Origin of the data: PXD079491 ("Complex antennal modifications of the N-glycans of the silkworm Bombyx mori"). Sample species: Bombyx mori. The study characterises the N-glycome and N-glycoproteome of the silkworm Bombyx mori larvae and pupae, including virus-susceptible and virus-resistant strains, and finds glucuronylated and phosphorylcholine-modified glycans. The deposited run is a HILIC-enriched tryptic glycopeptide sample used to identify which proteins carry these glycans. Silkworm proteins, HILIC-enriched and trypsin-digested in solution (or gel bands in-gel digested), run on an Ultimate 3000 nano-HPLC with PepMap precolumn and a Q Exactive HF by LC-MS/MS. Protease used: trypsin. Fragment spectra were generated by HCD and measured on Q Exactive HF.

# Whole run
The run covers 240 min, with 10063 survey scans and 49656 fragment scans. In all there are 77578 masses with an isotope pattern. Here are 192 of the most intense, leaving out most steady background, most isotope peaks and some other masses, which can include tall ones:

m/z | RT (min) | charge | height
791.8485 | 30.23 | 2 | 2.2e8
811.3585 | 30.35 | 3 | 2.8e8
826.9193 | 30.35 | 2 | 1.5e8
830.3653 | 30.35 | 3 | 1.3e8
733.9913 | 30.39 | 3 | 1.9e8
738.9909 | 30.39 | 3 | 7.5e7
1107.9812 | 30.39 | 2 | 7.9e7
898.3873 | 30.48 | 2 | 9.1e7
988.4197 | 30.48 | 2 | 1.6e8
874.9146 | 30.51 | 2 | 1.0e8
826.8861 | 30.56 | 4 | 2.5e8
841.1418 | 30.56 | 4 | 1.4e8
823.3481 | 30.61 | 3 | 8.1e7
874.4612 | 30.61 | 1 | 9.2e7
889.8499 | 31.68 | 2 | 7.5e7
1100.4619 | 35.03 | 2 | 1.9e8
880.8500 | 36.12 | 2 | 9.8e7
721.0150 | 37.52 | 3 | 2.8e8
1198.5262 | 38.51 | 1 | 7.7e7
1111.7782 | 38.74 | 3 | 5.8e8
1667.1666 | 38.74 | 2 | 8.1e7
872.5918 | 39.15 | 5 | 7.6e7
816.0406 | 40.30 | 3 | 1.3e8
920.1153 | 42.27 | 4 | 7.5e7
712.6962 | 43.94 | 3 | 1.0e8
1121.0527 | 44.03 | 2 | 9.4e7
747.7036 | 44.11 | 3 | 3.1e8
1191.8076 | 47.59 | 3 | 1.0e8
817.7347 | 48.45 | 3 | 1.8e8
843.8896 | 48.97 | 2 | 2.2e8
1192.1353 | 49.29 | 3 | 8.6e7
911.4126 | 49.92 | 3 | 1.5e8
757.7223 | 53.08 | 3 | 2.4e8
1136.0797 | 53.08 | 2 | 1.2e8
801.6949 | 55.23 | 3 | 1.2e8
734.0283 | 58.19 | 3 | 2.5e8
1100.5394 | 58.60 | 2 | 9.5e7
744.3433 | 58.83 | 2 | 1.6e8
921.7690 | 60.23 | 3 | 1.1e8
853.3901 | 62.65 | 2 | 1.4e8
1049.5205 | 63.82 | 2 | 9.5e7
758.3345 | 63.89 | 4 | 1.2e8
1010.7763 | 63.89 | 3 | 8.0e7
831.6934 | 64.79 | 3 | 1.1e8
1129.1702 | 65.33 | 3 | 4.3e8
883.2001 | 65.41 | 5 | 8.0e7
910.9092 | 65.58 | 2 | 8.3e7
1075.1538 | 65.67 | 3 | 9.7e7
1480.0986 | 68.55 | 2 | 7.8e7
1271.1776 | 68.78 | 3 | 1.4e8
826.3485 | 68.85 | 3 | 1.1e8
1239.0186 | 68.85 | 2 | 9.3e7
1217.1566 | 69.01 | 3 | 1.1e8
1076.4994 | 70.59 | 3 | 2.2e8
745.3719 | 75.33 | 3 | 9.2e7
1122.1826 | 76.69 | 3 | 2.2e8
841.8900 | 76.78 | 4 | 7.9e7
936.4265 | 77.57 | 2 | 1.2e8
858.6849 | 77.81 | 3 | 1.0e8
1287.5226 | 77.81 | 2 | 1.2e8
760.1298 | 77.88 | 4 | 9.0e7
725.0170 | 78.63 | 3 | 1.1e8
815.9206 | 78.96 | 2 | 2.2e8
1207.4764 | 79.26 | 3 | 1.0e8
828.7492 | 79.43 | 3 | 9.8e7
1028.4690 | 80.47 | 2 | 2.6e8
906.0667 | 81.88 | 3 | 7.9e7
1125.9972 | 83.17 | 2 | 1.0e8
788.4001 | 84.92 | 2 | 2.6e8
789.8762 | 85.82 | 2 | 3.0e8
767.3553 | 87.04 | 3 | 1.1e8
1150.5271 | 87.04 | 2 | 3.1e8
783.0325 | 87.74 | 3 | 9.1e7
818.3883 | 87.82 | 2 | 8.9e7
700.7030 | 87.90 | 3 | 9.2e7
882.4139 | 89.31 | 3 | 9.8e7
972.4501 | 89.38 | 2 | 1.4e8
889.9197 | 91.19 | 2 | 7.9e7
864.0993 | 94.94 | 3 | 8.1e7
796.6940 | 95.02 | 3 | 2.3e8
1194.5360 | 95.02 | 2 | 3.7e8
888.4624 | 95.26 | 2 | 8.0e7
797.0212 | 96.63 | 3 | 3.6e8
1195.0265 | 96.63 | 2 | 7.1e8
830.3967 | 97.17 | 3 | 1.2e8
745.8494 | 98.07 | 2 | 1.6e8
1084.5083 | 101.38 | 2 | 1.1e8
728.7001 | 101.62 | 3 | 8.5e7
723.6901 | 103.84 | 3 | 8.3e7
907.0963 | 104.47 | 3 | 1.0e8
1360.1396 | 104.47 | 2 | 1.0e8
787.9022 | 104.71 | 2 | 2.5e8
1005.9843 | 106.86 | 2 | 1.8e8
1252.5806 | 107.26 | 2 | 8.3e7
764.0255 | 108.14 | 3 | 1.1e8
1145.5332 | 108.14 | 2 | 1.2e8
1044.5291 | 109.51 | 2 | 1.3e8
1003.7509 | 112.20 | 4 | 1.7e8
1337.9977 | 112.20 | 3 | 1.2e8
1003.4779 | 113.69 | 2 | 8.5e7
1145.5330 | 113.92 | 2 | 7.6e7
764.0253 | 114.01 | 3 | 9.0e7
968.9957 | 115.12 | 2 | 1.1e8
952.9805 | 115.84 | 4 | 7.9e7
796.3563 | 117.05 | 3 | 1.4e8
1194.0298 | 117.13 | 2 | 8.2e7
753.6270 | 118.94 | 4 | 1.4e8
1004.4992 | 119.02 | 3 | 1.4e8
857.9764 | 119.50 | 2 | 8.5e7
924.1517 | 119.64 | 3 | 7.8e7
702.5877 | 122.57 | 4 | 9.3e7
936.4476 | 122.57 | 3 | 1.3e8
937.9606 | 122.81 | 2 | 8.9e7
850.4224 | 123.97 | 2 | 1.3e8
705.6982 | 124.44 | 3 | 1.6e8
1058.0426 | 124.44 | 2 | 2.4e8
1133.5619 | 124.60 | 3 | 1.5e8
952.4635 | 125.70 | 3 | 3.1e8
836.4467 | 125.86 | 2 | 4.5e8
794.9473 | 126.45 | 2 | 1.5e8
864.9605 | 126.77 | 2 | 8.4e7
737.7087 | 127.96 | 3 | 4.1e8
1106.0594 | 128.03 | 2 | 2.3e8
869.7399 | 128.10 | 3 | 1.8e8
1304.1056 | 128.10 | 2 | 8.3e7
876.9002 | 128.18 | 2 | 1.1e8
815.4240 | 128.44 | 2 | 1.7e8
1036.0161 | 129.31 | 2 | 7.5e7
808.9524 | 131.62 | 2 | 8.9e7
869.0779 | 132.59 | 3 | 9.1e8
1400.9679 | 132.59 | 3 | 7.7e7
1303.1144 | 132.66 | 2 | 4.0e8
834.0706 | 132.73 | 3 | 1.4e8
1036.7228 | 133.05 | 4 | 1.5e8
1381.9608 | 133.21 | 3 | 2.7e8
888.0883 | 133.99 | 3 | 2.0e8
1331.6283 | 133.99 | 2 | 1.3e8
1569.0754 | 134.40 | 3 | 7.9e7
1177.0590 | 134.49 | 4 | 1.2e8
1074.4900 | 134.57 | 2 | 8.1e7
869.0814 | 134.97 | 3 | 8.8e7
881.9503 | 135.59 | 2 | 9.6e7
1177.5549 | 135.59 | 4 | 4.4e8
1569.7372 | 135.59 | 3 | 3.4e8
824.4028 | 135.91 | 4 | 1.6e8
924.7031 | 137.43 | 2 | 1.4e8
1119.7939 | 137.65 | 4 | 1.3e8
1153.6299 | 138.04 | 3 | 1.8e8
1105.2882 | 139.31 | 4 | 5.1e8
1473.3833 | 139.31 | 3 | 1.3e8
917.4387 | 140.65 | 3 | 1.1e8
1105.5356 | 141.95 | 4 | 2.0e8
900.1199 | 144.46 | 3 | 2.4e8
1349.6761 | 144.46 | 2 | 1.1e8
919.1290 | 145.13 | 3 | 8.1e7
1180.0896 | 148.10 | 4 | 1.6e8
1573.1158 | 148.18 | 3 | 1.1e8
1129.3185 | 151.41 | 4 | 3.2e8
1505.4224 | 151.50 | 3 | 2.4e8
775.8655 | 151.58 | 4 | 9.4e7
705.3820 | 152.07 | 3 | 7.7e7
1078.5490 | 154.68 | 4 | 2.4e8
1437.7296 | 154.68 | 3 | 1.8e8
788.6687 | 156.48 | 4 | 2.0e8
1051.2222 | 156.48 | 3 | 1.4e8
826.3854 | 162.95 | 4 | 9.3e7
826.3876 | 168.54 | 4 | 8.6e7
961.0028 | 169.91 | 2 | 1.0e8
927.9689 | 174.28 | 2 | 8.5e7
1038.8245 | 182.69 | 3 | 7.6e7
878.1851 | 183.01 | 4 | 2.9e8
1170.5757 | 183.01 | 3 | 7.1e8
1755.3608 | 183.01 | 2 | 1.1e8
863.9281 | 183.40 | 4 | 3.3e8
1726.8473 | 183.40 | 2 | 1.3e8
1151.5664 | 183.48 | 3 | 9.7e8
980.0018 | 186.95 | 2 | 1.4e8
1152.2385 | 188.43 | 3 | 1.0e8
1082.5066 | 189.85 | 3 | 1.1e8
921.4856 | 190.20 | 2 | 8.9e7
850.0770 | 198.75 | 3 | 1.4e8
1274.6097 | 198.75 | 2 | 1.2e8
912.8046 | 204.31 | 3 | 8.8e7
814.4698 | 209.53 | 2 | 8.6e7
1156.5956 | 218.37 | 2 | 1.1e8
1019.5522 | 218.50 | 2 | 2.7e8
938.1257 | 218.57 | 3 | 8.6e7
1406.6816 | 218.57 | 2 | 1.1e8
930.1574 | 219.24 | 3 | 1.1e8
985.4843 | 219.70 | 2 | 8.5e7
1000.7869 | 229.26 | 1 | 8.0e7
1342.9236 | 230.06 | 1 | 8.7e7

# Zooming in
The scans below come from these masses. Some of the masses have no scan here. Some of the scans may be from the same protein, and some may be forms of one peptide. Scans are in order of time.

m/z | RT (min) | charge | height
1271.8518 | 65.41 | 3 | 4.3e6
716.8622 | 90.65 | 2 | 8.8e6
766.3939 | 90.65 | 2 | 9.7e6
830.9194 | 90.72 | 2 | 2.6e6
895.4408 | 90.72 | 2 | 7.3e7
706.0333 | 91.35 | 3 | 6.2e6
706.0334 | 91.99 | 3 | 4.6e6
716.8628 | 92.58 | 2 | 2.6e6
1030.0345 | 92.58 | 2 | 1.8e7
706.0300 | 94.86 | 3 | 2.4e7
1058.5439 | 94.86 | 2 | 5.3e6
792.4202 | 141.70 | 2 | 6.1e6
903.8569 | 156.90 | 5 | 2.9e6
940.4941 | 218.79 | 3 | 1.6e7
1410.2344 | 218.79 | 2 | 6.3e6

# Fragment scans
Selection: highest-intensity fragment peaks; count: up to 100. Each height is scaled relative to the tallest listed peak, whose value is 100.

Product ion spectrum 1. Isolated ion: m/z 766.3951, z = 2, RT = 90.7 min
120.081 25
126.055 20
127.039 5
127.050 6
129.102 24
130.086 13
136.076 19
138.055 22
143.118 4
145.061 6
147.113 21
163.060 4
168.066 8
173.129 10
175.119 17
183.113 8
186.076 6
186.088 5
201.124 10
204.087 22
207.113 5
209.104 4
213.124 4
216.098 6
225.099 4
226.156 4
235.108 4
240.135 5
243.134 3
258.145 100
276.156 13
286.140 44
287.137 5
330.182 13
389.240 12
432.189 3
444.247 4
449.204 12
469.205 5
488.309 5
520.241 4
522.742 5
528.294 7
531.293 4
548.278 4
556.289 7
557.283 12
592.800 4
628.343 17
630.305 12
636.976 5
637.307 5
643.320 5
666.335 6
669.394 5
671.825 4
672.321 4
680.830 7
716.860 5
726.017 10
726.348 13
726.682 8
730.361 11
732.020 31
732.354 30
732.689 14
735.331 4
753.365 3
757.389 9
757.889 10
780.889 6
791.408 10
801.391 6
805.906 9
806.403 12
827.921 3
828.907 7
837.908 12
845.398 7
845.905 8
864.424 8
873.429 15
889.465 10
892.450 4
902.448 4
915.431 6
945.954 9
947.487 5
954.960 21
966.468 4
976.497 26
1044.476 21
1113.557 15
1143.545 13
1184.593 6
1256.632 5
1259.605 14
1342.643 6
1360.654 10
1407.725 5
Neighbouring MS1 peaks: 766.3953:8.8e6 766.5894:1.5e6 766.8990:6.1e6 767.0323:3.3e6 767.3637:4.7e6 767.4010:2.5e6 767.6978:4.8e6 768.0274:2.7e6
Putative peptide: VTFAHSSANEVLEK, 0.99
Assigned peaks: 120.081 -> immonium F | 129.102 -> y1-H2O | 130.086 -> y1-NH3 | 147.113 -> y1 | 173.129 -> a2 | 183.113 -> b2-H2O | 201.124 -> b2 | 258.145 -> y2-H2O | 276.156 -> y2 | 330.182 -> b3-H2O | 389.240 -> y3 | 488.309 -> y4 | 522.742 -> b10++ | 528.294 -> a5 | 548.278 -> y10-H2O++ | 556.289 -> b5 | 557.283 -> y10++ | 592.800 -> y11++ | 643.320 -> b6 | 666.335 -> y12++ | 716.860 -> y13++ | 730.361 -> b7 | 757.389 -> parent-H2O++ | 757.889 -> parent-H2O++ M+1 | 801.391 -> b8 | 889.465 -> y8 | 915.431 -> b9 | 976.497 -> y9 | 1044.476 -> b10 | 1113.557 -> y10 | 1143.545 -> b11 | 1184.593 -> y11 | 1256.632 -> b12

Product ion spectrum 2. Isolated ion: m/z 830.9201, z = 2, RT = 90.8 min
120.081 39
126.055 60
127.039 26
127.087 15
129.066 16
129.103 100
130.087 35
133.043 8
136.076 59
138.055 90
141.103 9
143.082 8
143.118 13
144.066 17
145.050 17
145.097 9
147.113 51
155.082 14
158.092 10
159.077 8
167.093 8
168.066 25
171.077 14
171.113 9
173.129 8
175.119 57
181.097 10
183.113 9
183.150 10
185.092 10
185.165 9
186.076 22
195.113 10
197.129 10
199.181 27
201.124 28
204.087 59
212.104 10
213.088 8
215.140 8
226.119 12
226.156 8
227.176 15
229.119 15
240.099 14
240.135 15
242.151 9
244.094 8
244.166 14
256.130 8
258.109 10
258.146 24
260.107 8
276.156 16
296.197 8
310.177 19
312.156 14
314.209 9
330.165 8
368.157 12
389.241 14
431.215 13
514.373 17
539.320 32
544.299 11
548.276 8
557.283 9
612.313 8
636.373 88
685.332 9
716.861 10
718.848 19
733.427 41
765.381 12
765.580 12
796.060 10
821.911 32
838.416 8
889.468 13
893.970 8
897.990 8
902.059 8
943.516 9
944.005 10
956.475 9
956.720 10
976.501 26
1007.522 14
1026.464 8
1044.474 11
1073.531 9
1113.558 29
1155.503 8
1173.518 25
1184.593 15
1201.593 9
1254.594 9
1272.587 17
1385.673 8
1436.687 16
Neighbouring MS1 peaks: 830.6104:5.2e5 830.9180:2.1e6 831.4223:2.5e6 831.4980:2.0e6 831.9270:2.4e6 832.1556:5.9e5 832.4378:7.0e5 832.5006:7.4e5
Relative to scan 1, this peptide measures about 129.05 Da heavier. Recurring here: that scan's y2, y3, y8, y9, y10, y10++, y11 and y13++. Moved by the same mass: scan 1's b2 to 330.165 (b3 here), b5 to 685.332 (b6 here), b9 to 1044.474 (b10 here), b10 to 1173.518 (b11 here), b11 to 1272.587 (b12 here).
Putative peptide: EVTFAHSSANEVLEK, 0.99
Assigned peaks: 120.081 -> immonium F | 129.103 -> y1-H2O | 130.087 -> y1-NH3 | 147.113 -> y1 | 201.124 -> a2 | 229.119 -> b2 | 258.146 -> y2-H2O | 276.156 -> y2 | 312.156 -> b3-H2O | 330.165 -> b3 | 389.241 -> y3 | 548.276 -> b5 | 557.283 -> y10++ | 685.332 -> b6 | 716.861 -> y13++ | 821.911 -> parent-H2O++ | 889.468 -> y8 | 976.501 -> y9 | 1026.464 -> b10-H2O | 1044.474 -> b10 | 1113.558 -> y10 | 1155.503 -> b11-H2O | 1173.518 -> b11 | 1184.593 -> y11 | 1254.594 -> b12-H2O | 1272.587 -> b12 | 1385.673 -> b13

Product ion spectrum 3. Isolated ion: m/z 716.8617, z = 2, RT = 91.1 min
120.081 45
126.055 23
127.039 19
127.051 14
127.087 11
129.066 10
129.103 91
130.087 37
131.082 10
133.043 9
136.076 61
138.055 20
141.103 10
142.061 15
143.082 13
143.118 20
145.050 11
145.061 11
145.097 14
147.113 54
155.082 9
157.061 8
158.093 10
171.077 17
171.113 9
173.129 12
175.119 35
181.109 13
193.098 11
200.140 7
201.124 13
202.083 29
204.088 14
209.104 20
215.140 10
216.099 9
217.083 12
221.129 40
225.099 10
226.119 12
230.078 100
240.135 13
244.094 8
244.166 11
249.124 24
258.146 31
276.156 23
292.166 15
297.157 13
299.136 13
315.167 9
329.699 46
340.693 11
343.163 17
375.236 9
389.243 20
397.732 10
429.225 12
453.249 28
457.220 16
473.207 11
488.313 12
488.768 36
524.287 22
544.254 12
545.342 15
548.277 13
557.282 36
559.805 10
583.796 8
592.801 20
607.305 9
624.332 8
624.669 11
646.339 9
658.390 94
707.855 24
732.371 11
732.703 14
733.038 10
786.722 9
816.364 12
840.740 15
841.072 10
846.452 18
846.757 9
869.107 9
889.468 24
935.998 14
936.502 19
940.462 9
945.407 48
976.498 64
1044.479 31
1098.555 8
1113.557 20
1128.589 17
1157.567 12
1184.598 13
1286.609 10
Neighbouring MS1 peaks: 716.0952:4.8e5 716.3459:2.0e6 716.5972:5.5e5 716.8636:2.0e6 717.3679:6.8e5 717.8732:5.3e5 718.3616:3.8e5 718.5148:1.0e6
Relative to scan 1, this peptide measures about 99.07 Da lighter. The two peak together, so the shorter may have broken off the longer in the ion source. The peaks in common include that scan's y3, y4, y8, y9, y10, y10++, y11 and y11++. Shifted by that mass, divided by the ion's charge: scan 1's b5 to 457.220 (b4 here), b6 to 544.254 (b5 here), b9 to 816.364 (b8 here), b10 to 945.407 (b9 here), b10++ to 473.207 (b9++ here).
Putative peptide: TFAHSSANEVLEK, 0.99
Assigned peaks: 120.081 -> immonium F | 129.103 -> y1-H2O | 130.087 -> y1-NH3 | 147.113 -> y1 | 221.129 -> a2 | 249.124 -> b2 | 258.146 -> y2-H2O | 276.156 -> y2 | 292.166 -> a3 | 343.163 -> internal-NEV | 389.243 -> y3 | 429.225 -> a4 | 457.220 -> b4 | 473.207 -> b9++ | 488.313 -> y4 | 544.254 -> b5 | 548.277 -> y10-H2O++ | 557.282 -> y10++ | 583.796 -> y11-H2O++ | 592.801 -> y11++ | 707.855 -> parent-H2O++ | 816.364 -> b8 | 889.468 -> y8 | 945.407 -> b9 | 976.498 -> y9 | 1044.479 -> b10 | 1113.557 -> y10 | 1157.567 -> b11 | 1184.598 -> y11 | 1286.609 -> b12

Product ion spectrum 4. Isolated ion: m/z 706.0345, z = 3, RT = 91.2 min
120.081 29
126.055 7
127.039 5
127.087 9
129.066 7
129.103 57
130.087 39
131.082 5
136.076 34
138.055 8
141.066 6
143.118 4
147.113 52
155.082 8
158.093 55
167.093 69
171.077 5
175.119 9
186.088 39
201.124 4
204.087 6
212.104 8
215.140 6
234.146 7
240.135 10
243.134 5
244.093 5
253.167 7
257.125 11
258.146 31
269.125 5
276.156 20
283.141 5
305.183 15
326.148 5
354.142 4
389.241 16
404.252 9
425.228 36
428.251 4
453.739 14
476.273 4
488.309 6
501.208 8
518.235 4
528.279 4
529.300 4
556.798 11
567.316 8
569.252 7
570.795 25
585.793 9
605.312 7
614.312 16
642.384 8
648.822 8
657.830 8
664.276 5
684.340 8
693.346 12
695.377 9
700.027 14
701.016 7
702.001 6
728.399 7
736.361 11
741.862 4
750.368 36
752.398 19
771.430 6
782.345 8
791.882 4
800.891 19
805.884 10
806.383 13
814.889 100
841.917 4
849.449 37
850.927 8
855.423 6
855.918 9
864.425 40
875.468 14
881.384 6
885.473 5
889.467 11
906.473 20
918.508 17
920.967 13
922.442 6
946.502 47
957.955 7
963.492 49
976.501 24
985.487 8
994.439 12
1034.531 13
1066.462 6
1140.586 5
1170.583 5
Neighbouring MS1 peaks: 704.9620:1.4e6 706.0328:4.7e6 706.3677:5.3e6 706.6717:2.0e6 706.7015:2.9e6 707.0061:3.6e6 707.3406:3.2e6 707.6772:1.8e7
Against scan 2, this peptide measures about 455.26 Da heavier. The peaks in common include that scan's y1, y2, y3, y8 and y9. Shifted by that mass: scan 2's b6 to 1140.586 (b9 here).
Putative peptide: LREEVTFAH[+57.0215]SSANEVLEK, 0.90
Assigned peaks: 120.081 -> immonium F | 127.087 -> b2-NH3++ | 129.103 -> y1-H2O | 130.087 -> y1-NH3 | 147.113 -> y1 | 158.093 -> internal-AN-CO | 186.088 -> internal-AN | 201.124 -> internal-VT | 215.140 -> internal-LE-CO | 243.134 -> internal-LE | 244.093 -> internal-NE | 253.167 -> b2-NH3 | 258.146 -> y2-H2O | 276.156 -> y2 | 389.241 -> y3 | 488.309 -> y4 | 528.279 -> b4 | 570.795 -> b9++ | 585.793 -> y10++ | 605.312 -> b10-H2O++ | 614.312 -> b10++ | 648.822 -> b11-H2O++ | 657.830 -> b11++ | 684.340 -> b12-H2O++ | 693.346 -> b12++ | 700.027 -> parent-H2O+++ | 728.399 -> b6 | 736.361 -> y13-H2O++ | 741.862 -> b13-NH3++ | 750.368 -> b13++ | 805.884 -> b14-H2O++ | 806.383 -> b14-NH3++ | 814.889 -> b14++ | 855.423 -> b15-H2O++ | 855.918 -> b15-NH3++ | 864.425 -> b15++ | 875.468 -> b7 | 889.467 -> y8 | 918.508 -> a8 | 920.967 -> b16++ | 946.502 -> b8 | 976.501 -> y9 | 985.487 -> b17++ | 1140.586 -> b9 | 1170.583 -> y10

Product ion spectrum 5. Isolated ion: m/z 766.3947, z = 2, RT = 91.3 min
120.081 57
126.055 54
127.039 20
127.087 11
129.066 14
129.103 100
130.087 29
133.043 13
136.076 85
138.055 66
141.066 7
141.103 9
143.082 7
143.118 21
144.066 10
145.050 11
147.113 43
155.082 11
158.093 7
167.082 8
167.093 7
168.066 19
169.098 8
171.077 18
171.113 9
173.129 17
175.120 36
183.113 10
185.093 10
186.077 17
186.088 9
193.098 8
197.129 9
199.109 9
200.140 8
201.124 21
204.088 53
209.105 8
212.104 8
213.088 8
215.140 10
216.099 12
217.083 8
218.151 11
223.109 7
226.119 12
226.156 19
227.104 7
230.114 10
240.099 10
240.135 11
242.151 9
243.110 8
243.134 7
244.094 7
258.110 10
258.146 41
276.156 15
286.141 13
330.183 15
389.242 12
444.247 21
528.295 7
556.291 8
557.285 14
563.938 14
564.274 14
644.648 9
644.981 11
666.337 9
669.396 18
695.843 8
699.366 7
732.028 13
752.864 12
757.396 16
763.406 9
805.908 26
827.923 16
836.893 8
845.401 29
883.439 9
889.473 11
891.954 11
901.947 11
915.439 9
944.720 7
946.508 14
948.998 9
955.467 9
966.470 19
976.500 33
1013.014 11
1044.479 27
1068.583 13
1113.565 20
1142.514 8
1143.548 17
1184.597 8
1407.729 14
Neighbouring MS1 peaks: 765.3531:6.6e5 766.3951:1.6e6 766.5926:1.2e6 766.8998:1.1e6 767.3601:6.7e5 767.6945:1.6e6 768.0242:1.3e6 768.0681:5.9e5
Same precursor as scan 1. Shared peaks include scan 1's y2, y3, y8, y9, y10, y10++, y11 and y12++.
Putative peptide: VTFAHSSANEVLEK, 0.99
Assigned peaks: 120.081 -> immonium F | 129.103 -> y1-H2O | 130.087 -> y1-NH3 | 147.113 -> y1 | 173.129 -> a2 | 183.113 -> b2-H2O | 201.124 -> b2 | 258.146 -> y2-H2O | 276.156 -> y2 | 330.183 -> b3-H2O | 389.242 -> y3 | 528.295 -> a5 | 556.291 -> b5 | 557.285 -> y10++ | 666.337 -> y12++ | 757.396 -> parent-H2O++ | 889.473 -> y8 | 915.439 -> b9 | 976.500 -> y9 | 1044.479 -> b10 | 1113.565 -> y10 | 1143.548 -> b11 | 1184.597 -> y11

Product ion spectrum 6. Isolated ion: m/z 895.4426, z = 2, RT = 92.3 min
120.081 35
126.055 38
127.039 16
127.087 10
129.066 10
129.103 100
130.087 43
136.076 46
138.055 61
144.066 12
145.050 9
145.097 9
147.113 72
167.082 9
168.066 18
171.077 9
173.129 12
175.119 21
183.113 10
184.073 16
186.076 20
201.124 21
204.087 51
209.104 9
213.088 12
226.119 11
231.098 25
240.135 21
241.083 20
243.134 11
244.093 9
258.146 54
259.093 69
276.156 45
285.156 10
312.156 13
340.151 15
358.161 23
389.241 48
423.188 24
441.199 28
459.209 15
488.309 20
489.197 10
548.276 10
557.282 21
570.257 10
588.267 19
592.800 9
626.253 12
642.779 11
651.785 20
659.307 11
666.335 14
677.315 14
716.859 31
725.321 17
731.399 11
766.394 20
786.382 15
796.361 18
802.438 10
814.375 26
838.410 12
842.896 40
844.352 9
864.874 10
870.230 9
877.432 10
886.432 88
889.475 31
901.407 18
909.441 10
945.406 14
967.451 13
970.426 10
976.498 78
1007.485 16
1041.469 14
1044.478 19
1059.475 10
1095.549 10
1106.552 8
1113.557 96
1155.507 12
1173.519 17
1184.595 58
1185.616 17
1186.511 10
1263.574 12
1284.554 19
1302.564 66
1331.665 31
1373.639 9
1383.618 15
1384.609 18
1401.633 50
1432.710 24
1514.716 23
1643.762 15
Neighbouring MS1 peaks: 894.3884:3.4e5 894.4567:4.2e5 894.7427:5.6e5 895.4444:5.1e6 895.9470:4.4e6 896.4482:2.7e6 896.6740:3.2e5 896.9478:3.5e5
Relative to scan 2, this peptide measures about 129.04 Da heavier. The two peak together, so the shorter may have broken off the longer in the ion source. Recurring here: scan 2's y1, y2, y3, y9, y10, y10++, y11 and y13++. Moved by the same mass: that scan's b2 to 358.161 (b3 here), b3 to 459.209 (b4 here), b5 to 677.315 (b6 here), b6 to 814.375 (b7 here), b10 to 1173.519 (b11 here).
Putative peptide: EEVTFAHSSANEVLEK, 0.99
Assigned peaks: 120.081 -> immonium F | 129.103 -> y1-H2O | 130.087 -> y1-NH3 | 147.113 -> y1 | 173.129 -> internal-VT-CO | 183.113 -> internal-VT-H2O | 201.124 -> internal-VT | 209.104 -> internal-AH | 231.098 -> a2 | 241.083 -> b2-H2O | 243.134 -> internal-LE | 244.093 -> internal-NE | 258.146 -> y2-H2O | 259.093 -> b2 | 276.156 -> y2 | 340.151 -> b3-H2O | 358.161 -> b3 | 389.241 -> y3 | 441.199 -> b4-H2O | 459.209 -> b4 | 488.309 -> y4 | 548.276 -> y10-H2O++ | 557.282 -> y10++ | 588.267 -> b5-H2O | 592.800 -> y11++ | 642.779 -> b12-H2O++ | 651.785 -> b12++ | 659.307 -> b6-H2O | 666.335 -> y12++ | 677.315 -> b6 | 716.859 -> y13++ | 731.399 -> y6 | 766.394 -> y14++ | 786.382 -> a7 | 796.361 -> b7-H2O | 802.438 -> y7 | 814.375 -> b7 | 886.432 -> parent-H2O++ | 901.407 -> b8 | 970.426 -> b9-H2O | 976.498 -> y9 | 1041.469 -> b10-H2O | 1059.475 -> b10 | 1095.549 -> y10-H2O | 1113.557 -> y10 | 1155.507 -> b11-H2O | 1173.519 -> b11 | 1184.595 -> y11 | 1284.554 -> b12-H2O | 1302.564 -> b12 | 1331.665 -> y12 | 1373.639 -> a13 | 1383.618 -> b13-H2O | 1384.609 -> b13-NH3 | 1401.633 -> b13 | 1432.710 -> y13 | 1514.716 -> b14 | 1643.762 -> b15

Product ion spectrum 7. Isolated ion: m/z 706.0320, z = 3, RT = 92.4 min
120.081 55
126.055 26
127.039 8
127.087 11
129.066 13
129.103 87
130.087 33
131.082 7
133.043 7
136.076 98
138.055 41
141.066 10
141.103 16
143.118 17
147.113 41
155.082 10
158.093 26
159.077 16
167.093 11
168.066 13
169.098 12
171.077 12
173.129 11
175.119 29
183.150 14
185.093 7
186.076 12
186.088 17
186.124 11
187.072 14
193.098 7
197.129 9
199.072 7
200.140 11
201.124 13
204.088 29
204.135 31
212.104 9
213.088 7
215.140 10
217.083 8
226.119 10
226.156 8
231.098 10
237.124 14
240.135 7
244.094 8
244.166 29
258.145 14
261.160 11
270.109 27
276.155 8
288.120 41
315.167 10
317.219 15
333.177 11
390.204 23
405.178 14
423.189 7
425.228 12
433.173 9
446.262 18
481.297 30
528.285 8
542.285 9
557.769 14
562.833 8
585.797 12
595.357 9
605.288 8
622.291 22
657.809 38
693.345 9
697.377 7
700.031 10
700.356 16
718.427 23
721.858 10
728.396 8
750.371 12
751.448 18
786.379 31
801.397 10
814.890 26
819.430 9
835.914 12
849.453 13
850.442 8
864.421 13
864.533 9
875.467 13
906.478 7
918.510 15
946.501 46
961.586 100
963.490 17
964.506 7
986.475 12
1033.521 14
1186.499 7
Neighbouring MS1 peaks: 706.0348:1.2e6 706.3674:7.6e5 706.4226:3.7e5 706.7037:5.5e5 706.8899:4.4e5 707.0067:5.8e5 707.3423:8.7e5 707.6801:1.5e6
Same precursor as scan 4. A modification may sit on another residue here, which would move the fragments between the two sites. The peaks in common include that scan's b4, b6, b7, b8 and y1.
Putative peptide: LREEVTFAHSSANEVLE[+57.0215]K, 0.70
Assigned peaks: 120.081 -> immonium F | 127.087 -> b2-NH3++ | 129.103 -> y1-H2O | 130.087 -> y1-NH3 | 147.113 -> y1 | 167.093 -> y2++ | 315.167 -> y2-H2O | 333.177 -> y2 | 446.262 -> y3 | 528.285 -> b4 | 542.285 -> b9++ | 585.797 -> b10++ | 700.031 -> parent-H2O+++ | 700.356 -> parent-NH3+++ | 721.858 -> b13++ | 728.396 -> b6 | 786.379 -> b14++ | 835.914 -> b15++ | 875.467 -> b7 | 918.510 -> a8 | 946.501 -> b8 | 1033.521 -> y9

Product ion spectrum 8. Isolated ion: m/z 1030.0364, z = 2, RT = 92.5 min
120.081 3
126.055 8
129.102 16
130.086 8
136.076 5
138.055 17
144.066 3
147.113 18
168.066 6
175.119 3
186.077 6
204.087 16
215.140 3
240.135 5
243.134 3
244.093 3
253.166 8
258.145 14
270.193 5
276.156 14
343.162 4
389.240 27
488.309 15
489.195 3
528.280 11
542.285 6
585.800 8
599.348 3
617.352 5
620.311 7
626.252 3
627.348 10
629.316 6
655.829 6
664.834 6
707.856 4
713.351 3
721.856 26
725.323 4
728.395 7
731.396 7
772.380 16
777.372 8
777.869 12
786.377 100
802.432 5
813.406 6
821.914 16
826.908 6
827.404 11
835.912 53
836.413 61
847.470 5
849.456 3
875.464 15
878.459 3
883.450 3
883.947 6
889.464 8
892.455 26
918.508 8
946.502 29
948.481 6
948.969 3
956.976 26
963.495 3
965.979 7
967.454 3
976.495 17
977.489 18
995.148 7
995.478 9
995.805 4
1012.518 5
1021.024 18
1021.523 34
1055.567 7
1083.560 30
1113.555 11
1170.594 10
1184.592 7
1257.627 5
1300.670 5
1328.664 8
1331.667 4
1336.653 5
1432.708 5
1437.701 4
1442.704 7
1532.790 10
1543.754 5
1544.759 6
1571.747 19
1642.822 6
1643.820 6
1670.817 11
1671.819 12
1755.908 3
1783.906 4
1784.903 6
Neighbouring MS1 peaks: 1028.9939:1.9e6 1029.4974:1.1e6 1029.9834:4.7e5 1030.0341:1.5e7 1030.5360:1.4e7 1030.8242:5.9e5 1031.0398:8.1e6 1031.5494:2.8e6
Compared with scan 4, the neutral mass is about 57.02 Da lighter. Shared peaks include that scan's b7, b8, y1, y2, y3, y4, y8 and y9. Moved by the same mass, divided by the ion's charge: scan 4's b9 to 1083.560, b9++ to 542.285, b10++ to 585.800, b11++ to 629.316, b12++ to 664.834.
Putative peptide: LREEVTFAHSSANEVLEK, 0.99
Assigned peaks: 120.081 -> immonium F | 129.102 -> y1-H2O | 130.086 -> y1-NH3 | 147.113 -> y1 | 215.140 -> internal-LE-CO | 243.134 -> internal-LE | 244.093 -> internal-NE | 253.166 -> b2-NH3 | 258.145 -> y2-H2O | 270.193 -> b2 | 276.156 -> y2 | 343.162 -> internal-NEV | 389.240 -> y3 | 488.309 -> y4 | 528.280 -> b4 | 542.285 -> b9++ | 585.800 -> b10++ | 599.348 -> a5 | 617.352 -> y5 | 620.311 -> b11-H2O++ | 627.348 -> b5 | 629.316 -> b11++ | 655.829 -> b12-H2O++ | 664.834 -> b12++ | 707.856 -> y13-H2O++ | 721.856 -> b13++ | 728.395 -> b6 | 731.396 -> y6 | 777.372 -> b14-H2O++ | 777.869 -> b14-NH3++ | 786.377 -> b14++ | 802.432 -> y7 | 821.914 -> y15-H2O++ | 826.908 -> b15-H2O++ | 827.404 -> b15-NH3++ | 835.912 -> b15++ | 836.413 -> b15++ M+1 | 847.470 -> a7 | 875.464 -> b7 | 883.450 -> b16-H2O++ | 883.947 -> b16-NH3++ | 889.464 -> y8 | 892.455 -> b16++ | 918.508 -> a8 | 946.502 -> b8 | 956.976 -> b17++ | 976.495 -> y9 | 1021.024 -> parent-H2O++ | 1021.523 -> parent-NH3++ | 1055.567 -> a9 | 1083.560 -> b9 | 1113.555 -> y10 | 1170.594 -> b10 | 1184.592 -> y11 | 1257.627 -> b11 | 1300.670 -> a12 | 1328.664 -> b12 | 1331.667 -> y12 | 1432.708 -> y13 | 1442.704 -> b13 | 1543.754 -> a14 | 1544.759 -> a14 M+1 | 1571.747 -> b14 | 1642.822 -> y15-H2O | 1643.820 -> y15-H2O M+1 | 1670.817 -> b15 | 1671.819 -> b15 M+1 | 1755.908 -> a16 | 1783.906 -> b16 | 1784.903 -> b16 M+1
Probable second peptide in the scan: GAAGGFYTGSGTAGGPGGAYVGTK (2+, m/z 1031.00): 725.323 -> b8 | 963.495 -> y11 | 1336.653 -> y16 | 1437.701 -> y17

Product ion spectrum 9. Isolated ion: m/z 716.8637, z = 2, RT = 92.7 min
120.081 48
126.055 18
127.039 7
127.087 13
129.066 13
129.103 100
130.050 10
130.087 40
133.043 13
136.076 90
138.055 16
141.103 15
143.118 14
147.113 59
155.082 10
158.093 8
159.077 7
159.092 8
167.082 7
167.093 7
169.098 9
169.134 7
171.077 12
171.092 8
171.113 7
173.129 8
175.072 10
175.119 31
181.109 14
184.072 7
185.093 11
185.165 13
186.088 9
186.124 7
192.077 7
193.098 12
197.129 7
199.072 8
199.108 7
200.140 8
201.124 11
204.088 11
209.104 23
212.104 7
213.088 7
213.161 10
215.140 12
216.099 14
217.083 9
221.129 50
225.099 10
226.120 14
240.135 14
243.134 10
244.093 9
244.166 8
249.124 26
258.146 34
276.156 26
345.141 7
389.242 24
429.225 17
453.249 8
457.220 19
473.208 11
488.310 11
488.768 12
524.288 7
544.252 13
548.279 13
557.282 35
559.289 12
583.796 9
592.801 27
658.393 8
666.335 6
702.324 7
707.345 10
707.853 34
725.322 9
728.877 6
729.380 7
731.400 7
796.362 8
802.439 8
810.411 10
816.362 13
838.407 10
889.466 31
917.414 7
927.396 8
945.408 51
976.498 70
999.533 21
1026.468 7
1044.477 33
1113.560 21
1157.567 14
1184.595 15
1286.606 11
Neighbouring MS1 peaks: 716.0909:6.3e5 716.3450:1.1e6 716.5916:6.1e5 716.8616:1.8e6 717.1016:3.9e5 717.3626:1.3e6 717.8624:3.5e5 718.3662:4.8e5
Same precursor as scan 3, but 2 min later. Shared peaks include scan 3's y3, y4, y8, y9, y10, y10++, y11 and y11++.
Putative peptide: TFAHSSANEVLEK, 0.99
Assigned peaks: 120.081 -> immonium F | 129.103 -> y1-H2O | 130.087 -> y1-NH3 | 147.113 -> y1 | 158.093 -> internal-AN-CO | 159.077 -> internal-SA | 175.072 -> internal-SS | 181.109 -> internal-AH-CO | 185.165 -> internal-VL-CO | 186.088 -> internal-AN | 209.104 -> internal-AH | 213.161 -> internal-VL | 215.140 -> internal-LE-CO | 216.099 -> internal-NE-CO | 221.129 -> a2 | 225.099 -> internal-HS | 243.134 -> internal-LE | 244.093 -> internal-NE | 249.124 -> b2 | 258.146 -> y2-H2O | 276.156 -> y2 | 389.242 -> y3 | 429.225 -> a4 | 457.220 -> b4 | 473.208 -> b9++ | 488.310 -> y4 | 544.252 -> b5 | 548.279 -> y10-H2O++ | 557.282 -> y10++ | 583.796 -> y11-H2O++ | 592.801 -> y11++ | 666.335 -> y12++ | 702.324 -> b7 | 707.853 -> parent-H2O++ | 731.400 -> y6 | 802.439 -> y7 | 816.362 -> b8 | 889.466 -> y8 | 917.414 -> a9 | 927.396 -> b9-H2O | 945.408 -> b9 | 976.498 -> y9 | 1026.468 -> b10-H2O | 1044.477 -> b10 | 1113.560 -> y10 | 1157.567 -> b11 | 1184.595 -> y11 | 1286.606 -> b12

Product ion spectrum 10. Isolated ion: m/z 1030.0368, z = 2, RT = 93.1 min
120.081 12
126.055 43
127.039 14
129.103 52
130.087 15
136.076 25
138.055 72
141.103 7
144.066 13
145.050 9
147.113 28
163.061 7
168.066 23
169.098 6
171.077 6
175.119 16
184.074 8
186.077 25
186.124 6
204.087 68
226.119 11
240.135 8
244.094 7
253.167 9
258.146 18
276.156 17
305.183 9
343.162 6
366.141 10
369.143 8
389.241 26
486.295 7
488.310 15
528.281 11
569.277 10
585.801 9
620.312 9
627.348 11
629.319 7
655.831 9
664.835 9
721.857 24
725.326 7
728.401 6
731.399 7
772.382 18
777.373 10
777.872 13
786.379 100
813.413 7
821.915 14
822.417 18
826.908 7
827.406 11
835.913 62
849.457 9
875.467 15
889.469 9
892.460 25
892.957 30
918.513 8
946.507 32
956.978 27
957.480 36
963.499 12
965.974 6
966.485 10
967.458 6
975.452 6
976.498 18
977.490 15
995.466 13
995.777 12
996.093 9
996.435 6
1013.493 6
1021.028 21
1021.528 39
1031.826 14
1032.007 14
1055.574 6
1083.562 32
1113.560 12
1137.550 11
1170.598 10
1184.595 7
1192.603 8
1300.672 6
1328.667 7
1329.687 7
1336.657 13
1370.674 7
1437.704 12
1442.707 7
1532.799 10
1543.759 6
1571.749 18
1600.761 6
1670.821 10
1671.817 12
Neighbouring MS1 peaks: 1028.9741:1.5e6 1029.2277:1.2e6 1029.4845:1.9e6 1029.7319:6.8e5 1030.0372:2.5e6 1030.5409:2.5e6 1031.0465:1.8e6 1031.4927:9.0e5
The same precursor as scan 8. The peaks in common include scan 8's y2, y3, y4, y6, y8, y9, y10 and y11.
Putative peptide: LREEVTFAHSSANEVLEK, 0.99
Assigned peaks: 120.081 -> immonium F | 129.103 -> y1-H2O | 130.087 -> y1-NH3 | 147.113 -> y1 | 244.094 -> internal-NE | 253.167 -> b2-NH3 | 258.146 -> y2-H2O | 276.156 -> y2 | 343.162 -> internal-NEV | 389.241 -> y3 | 488.310 -> y4 | 528.281 -> b4 | 585.801 -> b10++ | 620.312 -> b11-H2O++ | 627.348 -> b5 | 629.319 -> b11++ | 655.831 -> b12-H2O++ | 664.835 -> b12++ | 721.857 -> b13++ | 728.401 -> b6 | 731.399 -> y6 | 777.373 -> b14-H2O++ | 777.872 -> b14-NH3++ | 786.379 -> b14++ | 821.915 -> y15-H2O++ | 822.417 -> y15-H2O++ M+1 | 826.908 -> b15-H2O++ | 827.406 -> b15-NH3++ | 835.913 -> b15++ | 875.467 -> b7 | 889.469 -> y8 | 892.460 -> b16++ | 892.957 -> b16++ M+1 | 918.513 -> a8 | 946.507 -> b8 | 956.978 -> b17++ | 957.480 -> b17++ M+1 | 976.498 -> y9 | 1021.028 -> parent-H2O++ | 1021.528 -> parent-H2O++ M+1 | 1055.574 -> a9 | 1083.562 -> b9 | 1113.560 -> y10 | 1170.598 -> b10 | 1184.595 -> y11 | 1300.672 -> a12 | 1328.667 -> b12 | 1442.707 -> b13 | 1543.759 -> a14 | 1571.749 -> b14 | 1670.821 -> b15 | 1671.817 -> b15 M+1

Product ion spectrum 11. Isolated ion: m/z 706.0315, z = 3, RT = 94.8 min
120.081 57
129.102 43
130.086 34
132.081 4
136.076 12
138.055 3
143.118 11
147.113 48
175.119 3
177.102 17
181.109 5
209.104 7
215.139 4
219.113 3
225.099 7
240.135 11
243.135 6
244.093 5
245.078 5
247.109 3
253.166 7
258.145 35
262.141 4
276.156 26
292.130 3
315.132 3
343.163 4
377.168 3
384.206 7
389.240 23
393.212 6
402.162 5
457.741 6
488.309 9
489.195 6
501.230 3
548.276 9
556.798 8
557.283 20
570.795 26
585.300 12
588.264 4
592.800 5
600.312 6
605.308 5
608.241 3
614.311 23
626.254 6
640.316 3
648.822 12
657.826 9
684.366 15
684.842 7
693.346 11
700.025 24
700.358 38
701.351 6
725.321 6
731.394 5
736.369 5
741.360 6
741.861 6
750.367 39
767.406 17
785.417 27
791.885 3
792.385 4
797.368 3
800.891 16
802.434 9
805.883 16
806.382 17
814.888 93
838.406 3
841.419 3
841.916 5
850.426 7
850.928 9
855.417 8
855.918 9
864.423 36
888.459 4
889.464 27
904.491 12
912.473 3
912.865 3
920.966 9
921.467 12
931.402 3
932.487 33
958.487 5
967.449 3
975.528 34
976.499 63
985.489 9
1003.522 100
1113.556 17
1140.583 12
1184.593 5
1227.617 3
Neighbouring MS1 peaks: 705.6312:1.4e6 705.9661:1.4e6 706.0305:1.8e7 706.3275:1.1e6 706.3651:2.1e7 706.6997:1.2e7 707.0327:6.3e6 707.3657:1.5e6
Putative peptide: LRE[+57.0215]EVTFAHSSANEVLEK, 0.25; alternatively LREE[+57.0215]VTFAHSSANEVLEK, 0.25; alternatively [+57.0215]-LREEVTFAHSSANEVLEK, 0.15
Positional isomers that this scan does not fully resolve.
Assigned peaks (first sequence): 120.081 -> immonium F | 129.102 -> y1-H2O | 130.086 -> y1-NH3 | 147.113 -> y1 | 181.109 -> internal-AH-CO | 209.104 -> internal-AH | 215.139 -> internal-LE-CO | 219.113 -> internal-FA | 225.099 -> internal-HS | 243.135 -> internal-LE | 244.093 -> internal-NE | 253.166 -> b2-NH3 | 258.145 -> y2-H2O | 276.156 -> y2 | 315.132 -> internal-ANE | 343.163 -> internal-NEV | 384.206 -> b6-H2O++ | 389.240 -> y3 | 393.212 -> b6++ | 402.162 -> internal-SANE | 457.741 -> b7-H2O++ | 488.309 -> y4 | 548.276 -> y10-H2O++ | 557.283 -> y10++ | 570.795 -> b9++ | 585.300 -> b4 | 592.800 -> y11++ | 605.308 -> b10-H2O++ | 614.311 -> b10++ | 648.822 -> b11-H2O++ | 657.826 -> b11++ | 684.366 -> b5 | 693.346 -> b12++ | 700.025 -> parent-H2O+++ | 700.358 -> parent-NH3+++ | 731.394 -> y6 | 741.360 -> b13-H2O++ | 741.861 -> b13-H2O++ M+1 | 750.367 -> b13++ | 767.406 -> b6-H2O | 785.417 -> b6 | 802.434 -> y7 | 805.883 -> b14-H2O++ | 806.382 -> b14-NH3++ | 814.888 -> b14++ | 855.417 -> b15-H2O++ | 855.918 -> b15-NH3++ | 864.423 -> b15++ | 889.464 -> y8 | 904.491 -> a7 | 920.966 -> b16++ | 921.467 -> b16++ M+1 | 932.487 -> b7 | 958.487 -> y9-H2O | 975.528 -> a8 | 976.499 -> y9 | 985.489 -> b17++ | 1003.522 -> b8 | 1113.556 -> y10 | 1140.583 -> b9 | 1184.593 -> y11 | 1227.617 -> b10

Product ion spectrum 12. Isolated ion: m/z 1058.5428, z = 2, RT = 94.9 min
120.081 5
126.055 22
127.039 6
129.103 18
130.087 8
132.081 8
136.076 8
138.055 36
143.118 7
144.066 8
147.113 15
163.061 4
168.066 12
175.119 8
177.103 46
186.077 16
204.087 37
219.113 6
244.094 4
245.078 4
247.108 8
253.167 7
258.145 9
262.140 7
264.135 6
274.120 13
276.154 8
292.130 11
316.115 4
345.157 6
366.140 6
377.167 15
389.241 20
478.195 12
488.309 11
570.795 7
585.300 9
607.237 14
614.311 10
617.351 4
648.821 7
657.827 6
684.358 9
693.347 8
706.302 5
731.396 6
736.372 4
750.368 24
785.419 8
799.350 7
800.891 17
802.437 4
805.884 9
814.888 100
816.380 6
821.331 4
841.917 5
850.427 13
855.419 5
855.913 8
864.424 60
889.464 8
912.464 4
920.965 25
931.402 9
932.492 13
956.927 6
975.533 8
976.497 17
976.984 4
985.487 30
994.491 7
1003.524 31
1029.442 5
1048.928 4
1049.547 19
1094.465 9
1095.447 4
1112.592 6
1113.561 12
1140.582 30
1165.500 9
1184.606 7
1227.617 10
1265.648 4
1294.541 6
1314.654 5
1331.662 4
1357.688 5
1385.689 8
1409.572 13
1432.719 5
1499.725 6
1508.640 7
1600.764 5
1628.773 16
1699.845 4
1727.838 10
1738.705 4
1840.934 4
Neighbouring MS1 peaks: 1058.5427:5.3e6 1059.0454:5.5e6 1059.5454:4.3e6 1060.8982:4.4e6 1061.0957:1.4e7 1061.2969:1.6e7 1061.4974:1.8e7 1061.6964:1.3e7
Putative peptide: LREE[+57.0215]VTFAHSSANEVLEK, 0.35; alternatively LRE[+57.0215]EVTFAHSSANEVLEK, 0.30
Positional isomers that this scan does not fully resolve.
Assigned peaks (first sequence): 120.081 -> immonium F | 129.103 -> y1-H2O | 130.087 -> y1-NH3 | 147.113 -> y1 | 219.113 -> internal-FA | 244.094 -> internal-NE | 253.167 -> b2-NH3 | 258.145 -> y2-H2O | 276.154 -> y2 | 316.115 -> internal-EE[+57.0215] | 389.241 -> y3 | 488.309 -> y4 | 570.795 -> b9++ | 585.300 -> b4 | 614.311 -> b10++ | 617.351 -> y5 | 648.821 -> b11-H2O++ | 657.827 -> b11++ | 693.347 -> b12++ | 731.396 -> y6 | 750.368 -> b13++ | 785.419 -> b6 | 802.437 -> y7 | 805.884 -> b14-H2O++ | 814.888 -> b14++ | 850.427 -> y15-H2O++ | 855.419 -> b15-H2O++ | 855.913 -> b15-NH3++ | 864.424 -> b15++ | 889.464 -> y8 | 920.965 -> b16++ | 932.492 -> b7 | 975.533 -> a8 | 976.497 -> y9 | 985.487 -> b17++ | 1003.524 -> b8 | 1112.592 -> a9 | 1113.561 -> y10 | 1140.582 -> b9 | 1227.617 -> b10 | 1314.654 -> b11 | 1331.662 -> y12 | 1357.688 -> a12 | 1385.689 -> b12 | 1432.719 -> y13 | 1499.725 -> b13 | 1628.773 -> b14 | 1699.845 -> y15-H2O | 1727.838 -> b15 | 1840.934 -> b16

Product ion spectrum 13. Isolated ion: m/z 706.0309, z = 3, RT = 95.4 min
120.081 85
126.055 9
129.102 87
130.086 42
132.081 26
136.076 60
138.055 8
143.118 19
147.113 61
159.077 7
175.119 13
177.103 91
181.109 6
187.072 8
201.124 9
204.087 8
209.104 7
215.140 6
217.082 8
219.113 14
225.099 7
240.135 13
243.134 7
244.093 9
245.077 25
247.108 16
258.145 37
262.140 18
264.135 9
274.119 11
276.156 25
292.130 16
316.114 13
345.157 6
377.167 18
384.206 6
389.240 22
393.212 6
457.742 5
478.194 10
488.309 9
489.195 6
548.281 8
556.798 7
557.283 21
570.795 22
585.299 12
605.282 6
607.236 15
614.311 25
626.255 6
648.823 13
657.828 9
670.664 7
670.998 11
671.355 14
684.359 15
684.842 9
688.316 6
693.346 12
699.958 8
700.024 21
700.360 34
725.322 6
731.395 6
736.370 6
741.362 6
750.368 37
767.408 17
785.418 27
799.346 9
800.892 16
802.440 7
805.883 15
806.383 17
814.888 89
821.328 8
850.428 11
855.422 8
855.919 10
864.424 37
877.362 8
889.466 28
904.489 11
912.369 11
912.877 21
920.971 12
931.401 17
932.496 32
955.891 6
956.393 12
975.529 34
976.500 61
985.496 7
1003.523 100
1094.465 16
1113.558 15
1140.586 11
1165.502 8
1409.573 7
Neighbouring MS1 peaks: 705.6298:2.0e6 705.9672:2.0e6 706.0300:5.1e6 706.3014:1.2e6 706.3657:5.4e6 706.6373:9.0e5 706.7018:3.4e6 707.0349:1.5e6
Putative peptide: [+57.0215]-LREEVTFAHSSANEVLEK, 0.35; alternatively LRE[+57.0215]EVTFAHSSANEVLEK, 0.10; alternatively LREE[+57.0215]VTFAHSSANEVLEK, 0.10
Positional isomers that this scan does not fully resolve.
Assigned peaks (first sequence): 120.081 -> immonium F | 129.102 -> y1-H2O | 130.086 -> y1-NH3 | 143.118 -> a1 | 147.113 -> y1 | 159.077 -> internal-SA | 181.109 -> internal-AH-CO | 201.124 -> internal-VT | 209.104 -> internal-AH | 215.140 -> internal-LE-CO | 219.113 -> internal-FA | 225.099 -> internal-HS | 243.134 -> internal-LE | 244.093 -> internal-NE | 258.145 -> y2-H2O | 276.156 -> y2 | 384.206 -> b6-H2O++ | 389.240 -> y3 | 393.212 -> b6++ | 457.742 -> b7-H2O++ | 488.309 -> y4 | 548.281 -> y10-H2O++ | 557.283 -> y10++ | 570.795 -> b9++ | 585.299 -> b4 | 614.311 -> b10++ | 648.823 -> b11-H2O++ | 657.828 -> b11++ | 693.346 -> b12++ | 700.024 -> parent-H2O+++ | 700.360 -> parent-NH3+++ | 731.395 -> y6 | 741.362 -> b13-H2O++ | 750.368 -> b13++ | 767.408 -> b6-H2O | 785.418 -> b6 | 802.440 -> y7 | 805.883 -> b14-H2O++ | 806.383 -> b14-NH3++ | 814.888 -> b14++ | 855.422 -> b15-H2O++ | 855.919 -> b15-H2O++ M+1 | 864.424 -> b15++ | 889.466 -> y8 | 920.971 -> b16++ | 975.529 -> a8 | 976.500 -> y9 | 985.496 -> b17++ | 1003.523 -> b8 | 1113.558 -> y10 | 1140.586 -> b9

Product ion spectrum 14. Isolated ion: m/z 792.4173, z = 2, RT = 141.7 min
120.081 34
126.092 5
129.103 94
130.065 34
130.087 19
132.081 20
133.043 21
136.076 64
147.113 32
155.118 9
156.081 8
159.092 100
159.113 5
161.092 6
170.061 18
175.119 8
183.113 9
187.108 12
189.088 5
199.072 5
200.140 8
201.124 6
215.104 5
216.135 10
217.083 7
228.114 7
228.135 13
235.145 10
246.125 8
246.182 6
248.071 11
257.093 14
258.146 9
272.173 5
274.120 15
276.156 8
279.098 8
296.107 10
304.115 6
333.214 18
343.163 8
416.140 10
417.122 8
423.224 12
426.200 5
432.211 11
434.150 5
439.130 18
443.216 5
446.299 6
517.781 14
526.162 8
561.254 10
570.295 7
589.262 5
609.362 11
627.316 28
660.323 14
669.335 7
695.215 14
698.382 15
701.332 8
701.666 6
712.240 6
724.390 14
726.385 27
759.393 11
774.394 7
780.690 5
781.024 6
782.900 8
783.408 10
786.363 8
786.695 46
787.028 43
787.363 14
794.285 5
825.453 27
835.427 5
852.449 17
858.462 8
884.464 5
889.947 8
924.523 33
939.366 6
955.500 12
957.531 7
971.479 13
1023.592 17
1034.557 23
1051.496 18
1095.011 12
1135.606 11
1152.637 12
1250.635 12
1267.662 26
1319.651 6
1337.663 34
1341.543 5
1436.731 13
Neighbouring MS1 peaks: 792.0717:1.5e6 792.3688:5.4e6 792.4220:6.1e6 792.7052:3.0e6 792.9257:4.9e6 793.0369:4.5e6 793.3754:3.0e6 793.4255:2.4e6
Putative peptide: TSKDEVVVVGFFEK, 0.99
Assigned peaks: 120.081 -> immonium F | 129.103 -> y1-H2O | 130.087 -> y1-NH3 | 147.113 -> y1 | 161.092 -> a2 | 189.088 -> b2 | 258.146 -> y2-H2O | 276.156 -> y2 | 423.224 -> y3 | 432.211 -> b4 | 443.216 -> internal-DEVV | 561.254 -> b5 | 570.295 -> y4 | 627.316 -> y5 | 660.323 -> b6 | 698.382 -> y12++ | 726.385 -> y6 | 759.393 -> b7 | 825.453 -> y7 | 858.462 -> b8 | 924.523 -> y8 | 957.531 -> b9 | 1023.592 -> y9 | 1135.606 -> y10-NH3 | 1152.637 -> y10 | 1250.635 -> y11-NH3 | 1267.662 -> y11

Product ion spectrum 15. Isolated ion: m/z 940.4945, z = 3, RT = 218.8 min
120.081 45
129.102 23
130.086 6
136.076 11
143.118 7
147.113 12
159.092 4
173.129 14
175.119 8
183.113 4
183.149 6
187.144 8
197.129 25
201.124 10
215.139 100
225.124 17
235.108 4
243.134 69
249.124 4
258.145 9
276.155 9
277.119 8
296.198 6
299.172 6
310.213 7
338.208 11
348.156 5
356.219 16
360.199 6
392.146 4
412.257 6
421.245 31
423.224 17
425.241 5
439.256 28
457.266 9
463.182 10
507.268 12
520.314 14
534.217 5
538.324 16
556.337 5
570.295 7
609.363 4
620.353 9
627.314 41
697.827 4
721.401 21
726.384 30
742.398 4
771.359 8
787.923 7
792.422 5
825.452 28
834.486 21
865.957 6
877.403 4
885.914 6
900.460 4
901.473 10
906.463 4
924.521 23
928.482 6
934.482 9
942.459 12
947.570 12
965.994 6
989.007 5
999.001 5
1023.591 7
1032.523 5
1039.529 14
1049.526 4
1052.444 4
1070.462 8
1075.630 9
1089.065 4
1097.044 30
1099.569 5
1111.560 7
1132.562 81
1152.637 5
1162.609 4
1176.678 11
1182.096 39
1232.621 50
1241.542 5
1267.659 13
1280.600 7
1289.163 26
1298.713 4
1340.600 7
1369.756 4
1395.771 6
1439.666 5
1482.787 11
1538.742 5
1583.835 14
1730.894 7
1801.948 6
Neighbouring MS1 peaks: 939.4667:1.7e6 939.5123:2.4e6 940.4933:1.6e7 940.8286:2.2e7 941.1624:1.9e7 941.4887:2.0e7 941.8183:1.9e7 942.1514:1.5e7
Compared with scan 14, the neutral mass is about 1235.64 Da heavier. The peaks in common include scan 14's y4, y5, y6, y7, y8, y9, y10 and y11.
Putative peptide: ELLTVADFEAFTSKDEVVVVGFFEK, 0.99
Assigned peaks: 120.081 -> immonium F | 129.102 -> y1-H2O | 130.086 -> y1-NH3 | 147.113 -> y1 | 173.129 -> internal-TV-CO | 183.113 -> internal-TV-H2O | 201.124 -> internal-TV | 215.139 -> a2 | 225.124 -> b2-H2O | 243.134 -> b2 | 249.124 -> internal-FT | 258.145 -> y2-H2O | 276.155 -> y2 | 277.119 -> internal-FE | 338.208 -> b3-H2O | 348.156 -> internal-FEA | 356.219 -> b3 | 392.146 -> internal-DFE | 423.224 -> y3 | 439.256 -> b4-H2O | 457.266 -> b4 | 463.182 -> internal-ADFE | 538.324 -> b5-H2O | 556.337 -> b5 | 570.295 -> y4 | 609.363 -> b6-H2O | 627.314 -> y5 | 726.384 -> y6 | 742.398 -> b7 | 792.422 -> y14++ | 825.452 -> y7 | 865.957 -> y15++ | 901.473 -> y16++ | 924.521 -> y8 | 934.482 -> parent-H2O+++ | 965.994 -> y17++ | 989.007 -> b18-H2O++ | 1023.591 -> y9 | 1039.529 -> y18++ | 1097.044 -> y19++ | 1132.562 -> y20++ | 1152.637 -> y10 | 1182.096 -> y21++ | 1232.621 -> y22++ | 1267.659 -> y11 | 1289.163 -> y23++ | 1482.787 -> y13 | 1583.835 -> y14 | 1730.894 -> y15 | 1801.948 -> y16

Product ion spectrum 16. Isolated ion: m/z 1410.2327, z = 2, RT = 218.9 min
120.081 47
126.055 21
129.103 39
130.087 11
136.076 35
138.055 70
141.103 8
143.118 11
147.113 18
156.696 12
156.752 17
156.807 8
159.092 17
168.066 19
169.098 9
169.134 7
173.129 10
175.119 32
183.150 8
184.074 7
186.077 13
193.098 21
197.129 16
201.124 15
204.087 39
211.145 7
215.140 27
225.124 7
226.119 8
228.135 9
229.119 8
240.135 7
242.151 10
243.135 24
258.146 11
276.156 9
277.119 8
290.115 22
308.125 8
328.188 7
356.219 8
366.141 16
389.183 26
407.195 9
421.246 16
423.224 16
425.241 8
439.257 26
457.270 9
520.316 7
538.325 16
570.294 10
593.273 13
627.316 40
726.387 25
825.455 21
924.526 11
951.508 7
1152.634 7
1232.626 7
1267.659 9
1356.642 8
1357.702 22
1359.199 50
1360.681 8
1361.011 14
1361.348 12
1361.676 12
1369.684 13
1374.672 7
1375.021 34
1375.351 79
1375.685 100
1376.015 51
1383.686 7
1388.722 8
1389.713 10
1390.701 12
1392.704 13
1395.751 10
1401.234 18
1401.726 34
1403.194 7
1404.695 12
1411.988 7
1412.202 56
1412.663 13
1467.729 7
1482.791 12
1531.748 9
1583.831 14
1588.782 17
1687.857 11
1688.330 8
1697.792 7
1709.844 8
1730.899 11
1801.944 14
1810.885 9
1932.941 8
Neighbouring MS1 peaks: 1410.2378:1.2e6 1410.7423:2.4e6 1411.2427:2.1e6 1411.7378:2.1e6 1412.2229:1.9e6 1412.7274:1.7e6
Same neutral mass as scan 15, in a different charge state and at about the same time. Recurring here: scan 15's y8, y10, y11, y13, y14, y15, y16 and y22++.
Putative peptide: ELLTVADFEAFTSKDEVVVVGFFEK, 0.99
Assigned peaks: 120.081 -> immonium F | 129.103 -> y1-H2O | 130.087 -> y1-NH3 | 147.113 -> y1 | 215.140 -> a2 | 225.124 -> b2-H2O | 243.135 -> b2 | 258.146 -> y2-H2O | 276.156 -> y2 | 328.188 -> internal-EVV | 356.219 -> b3 | 407.195 -> internal-AFTS | 423.224 -> y3 | 439.257 -> b4-H2O | 457.270 -> b4 | 538.325 -> b5-H2O | 570.294 -> y4 | 627.316 -> y5 | 726.387 -> y6 | 825.455 -> y7 | 924.526 -> y8 | 1152.634 -> y10 | 1232.626 -> y22++ | 1267.659 -> y11 | 1395.751 -> y12 | 1401.234 -> parent-H2O++ | 1401.726 -> parent-NH3++ | 1482.791 -> y13 | 1583.831 -> y14 | 1730.899 -> y15 | 1801.944 -> y16

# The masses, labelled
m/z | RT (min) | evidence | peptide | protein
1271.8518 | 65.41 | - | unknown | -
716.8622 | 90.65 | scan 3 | TFAHSSANEVLEK | erp57
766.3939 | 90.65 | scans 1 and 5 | VTFAHSSANEVLEK | erp57
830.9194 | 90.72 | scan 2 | EVTFAHSSANEVLEK | erp57
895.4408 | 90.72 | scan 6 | EEVTFAHSSANEVLEK | erp57
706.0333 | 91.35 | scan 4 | LREEVTFAH[+57.0215]SSANEVLEK | erp57
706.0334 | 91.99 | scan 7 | LREEVTFAHSSANEVLE[+57.0215]K (uncertain) | erp57, if the peptide is right
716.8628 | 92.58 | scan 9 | TFAHSSANEVLEK | erp57
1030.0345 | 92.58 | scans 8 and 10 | LREEVTFAHSSANEVLEK | erp57
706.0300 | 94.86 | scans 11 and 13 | [+57.0215]-LREEVTFAHSSANEVLEK (only a guess) | erp57, if the peptide is right
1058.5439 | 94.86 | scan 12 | LREE[+57.0215]VTFAHSSANEVLEK (only a guess) | erp57, if the peptide is right
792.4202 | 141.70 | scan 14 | TSKDEVVVVGFFEK | erp57
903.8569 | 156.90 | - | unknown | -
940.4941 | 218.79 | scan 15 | ELLTVADFEAFTSKDEVVVVGFFEK | erp57
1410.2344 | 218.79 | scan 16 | ELLTVADFEAFTSKDEVVVVGFFEK | erp57

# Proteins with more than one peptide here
- Scans 1, 2, 3, 4, 5, 6, 8, 9, 10, 14, 15 and 16: 7 peptides of Protein disulfide-isomerase (erp57, Q587N3). These scans cover residues 136-160 and 175-192 of its 491 residues. Scans 7, 11, 12 and 13 may belong here too.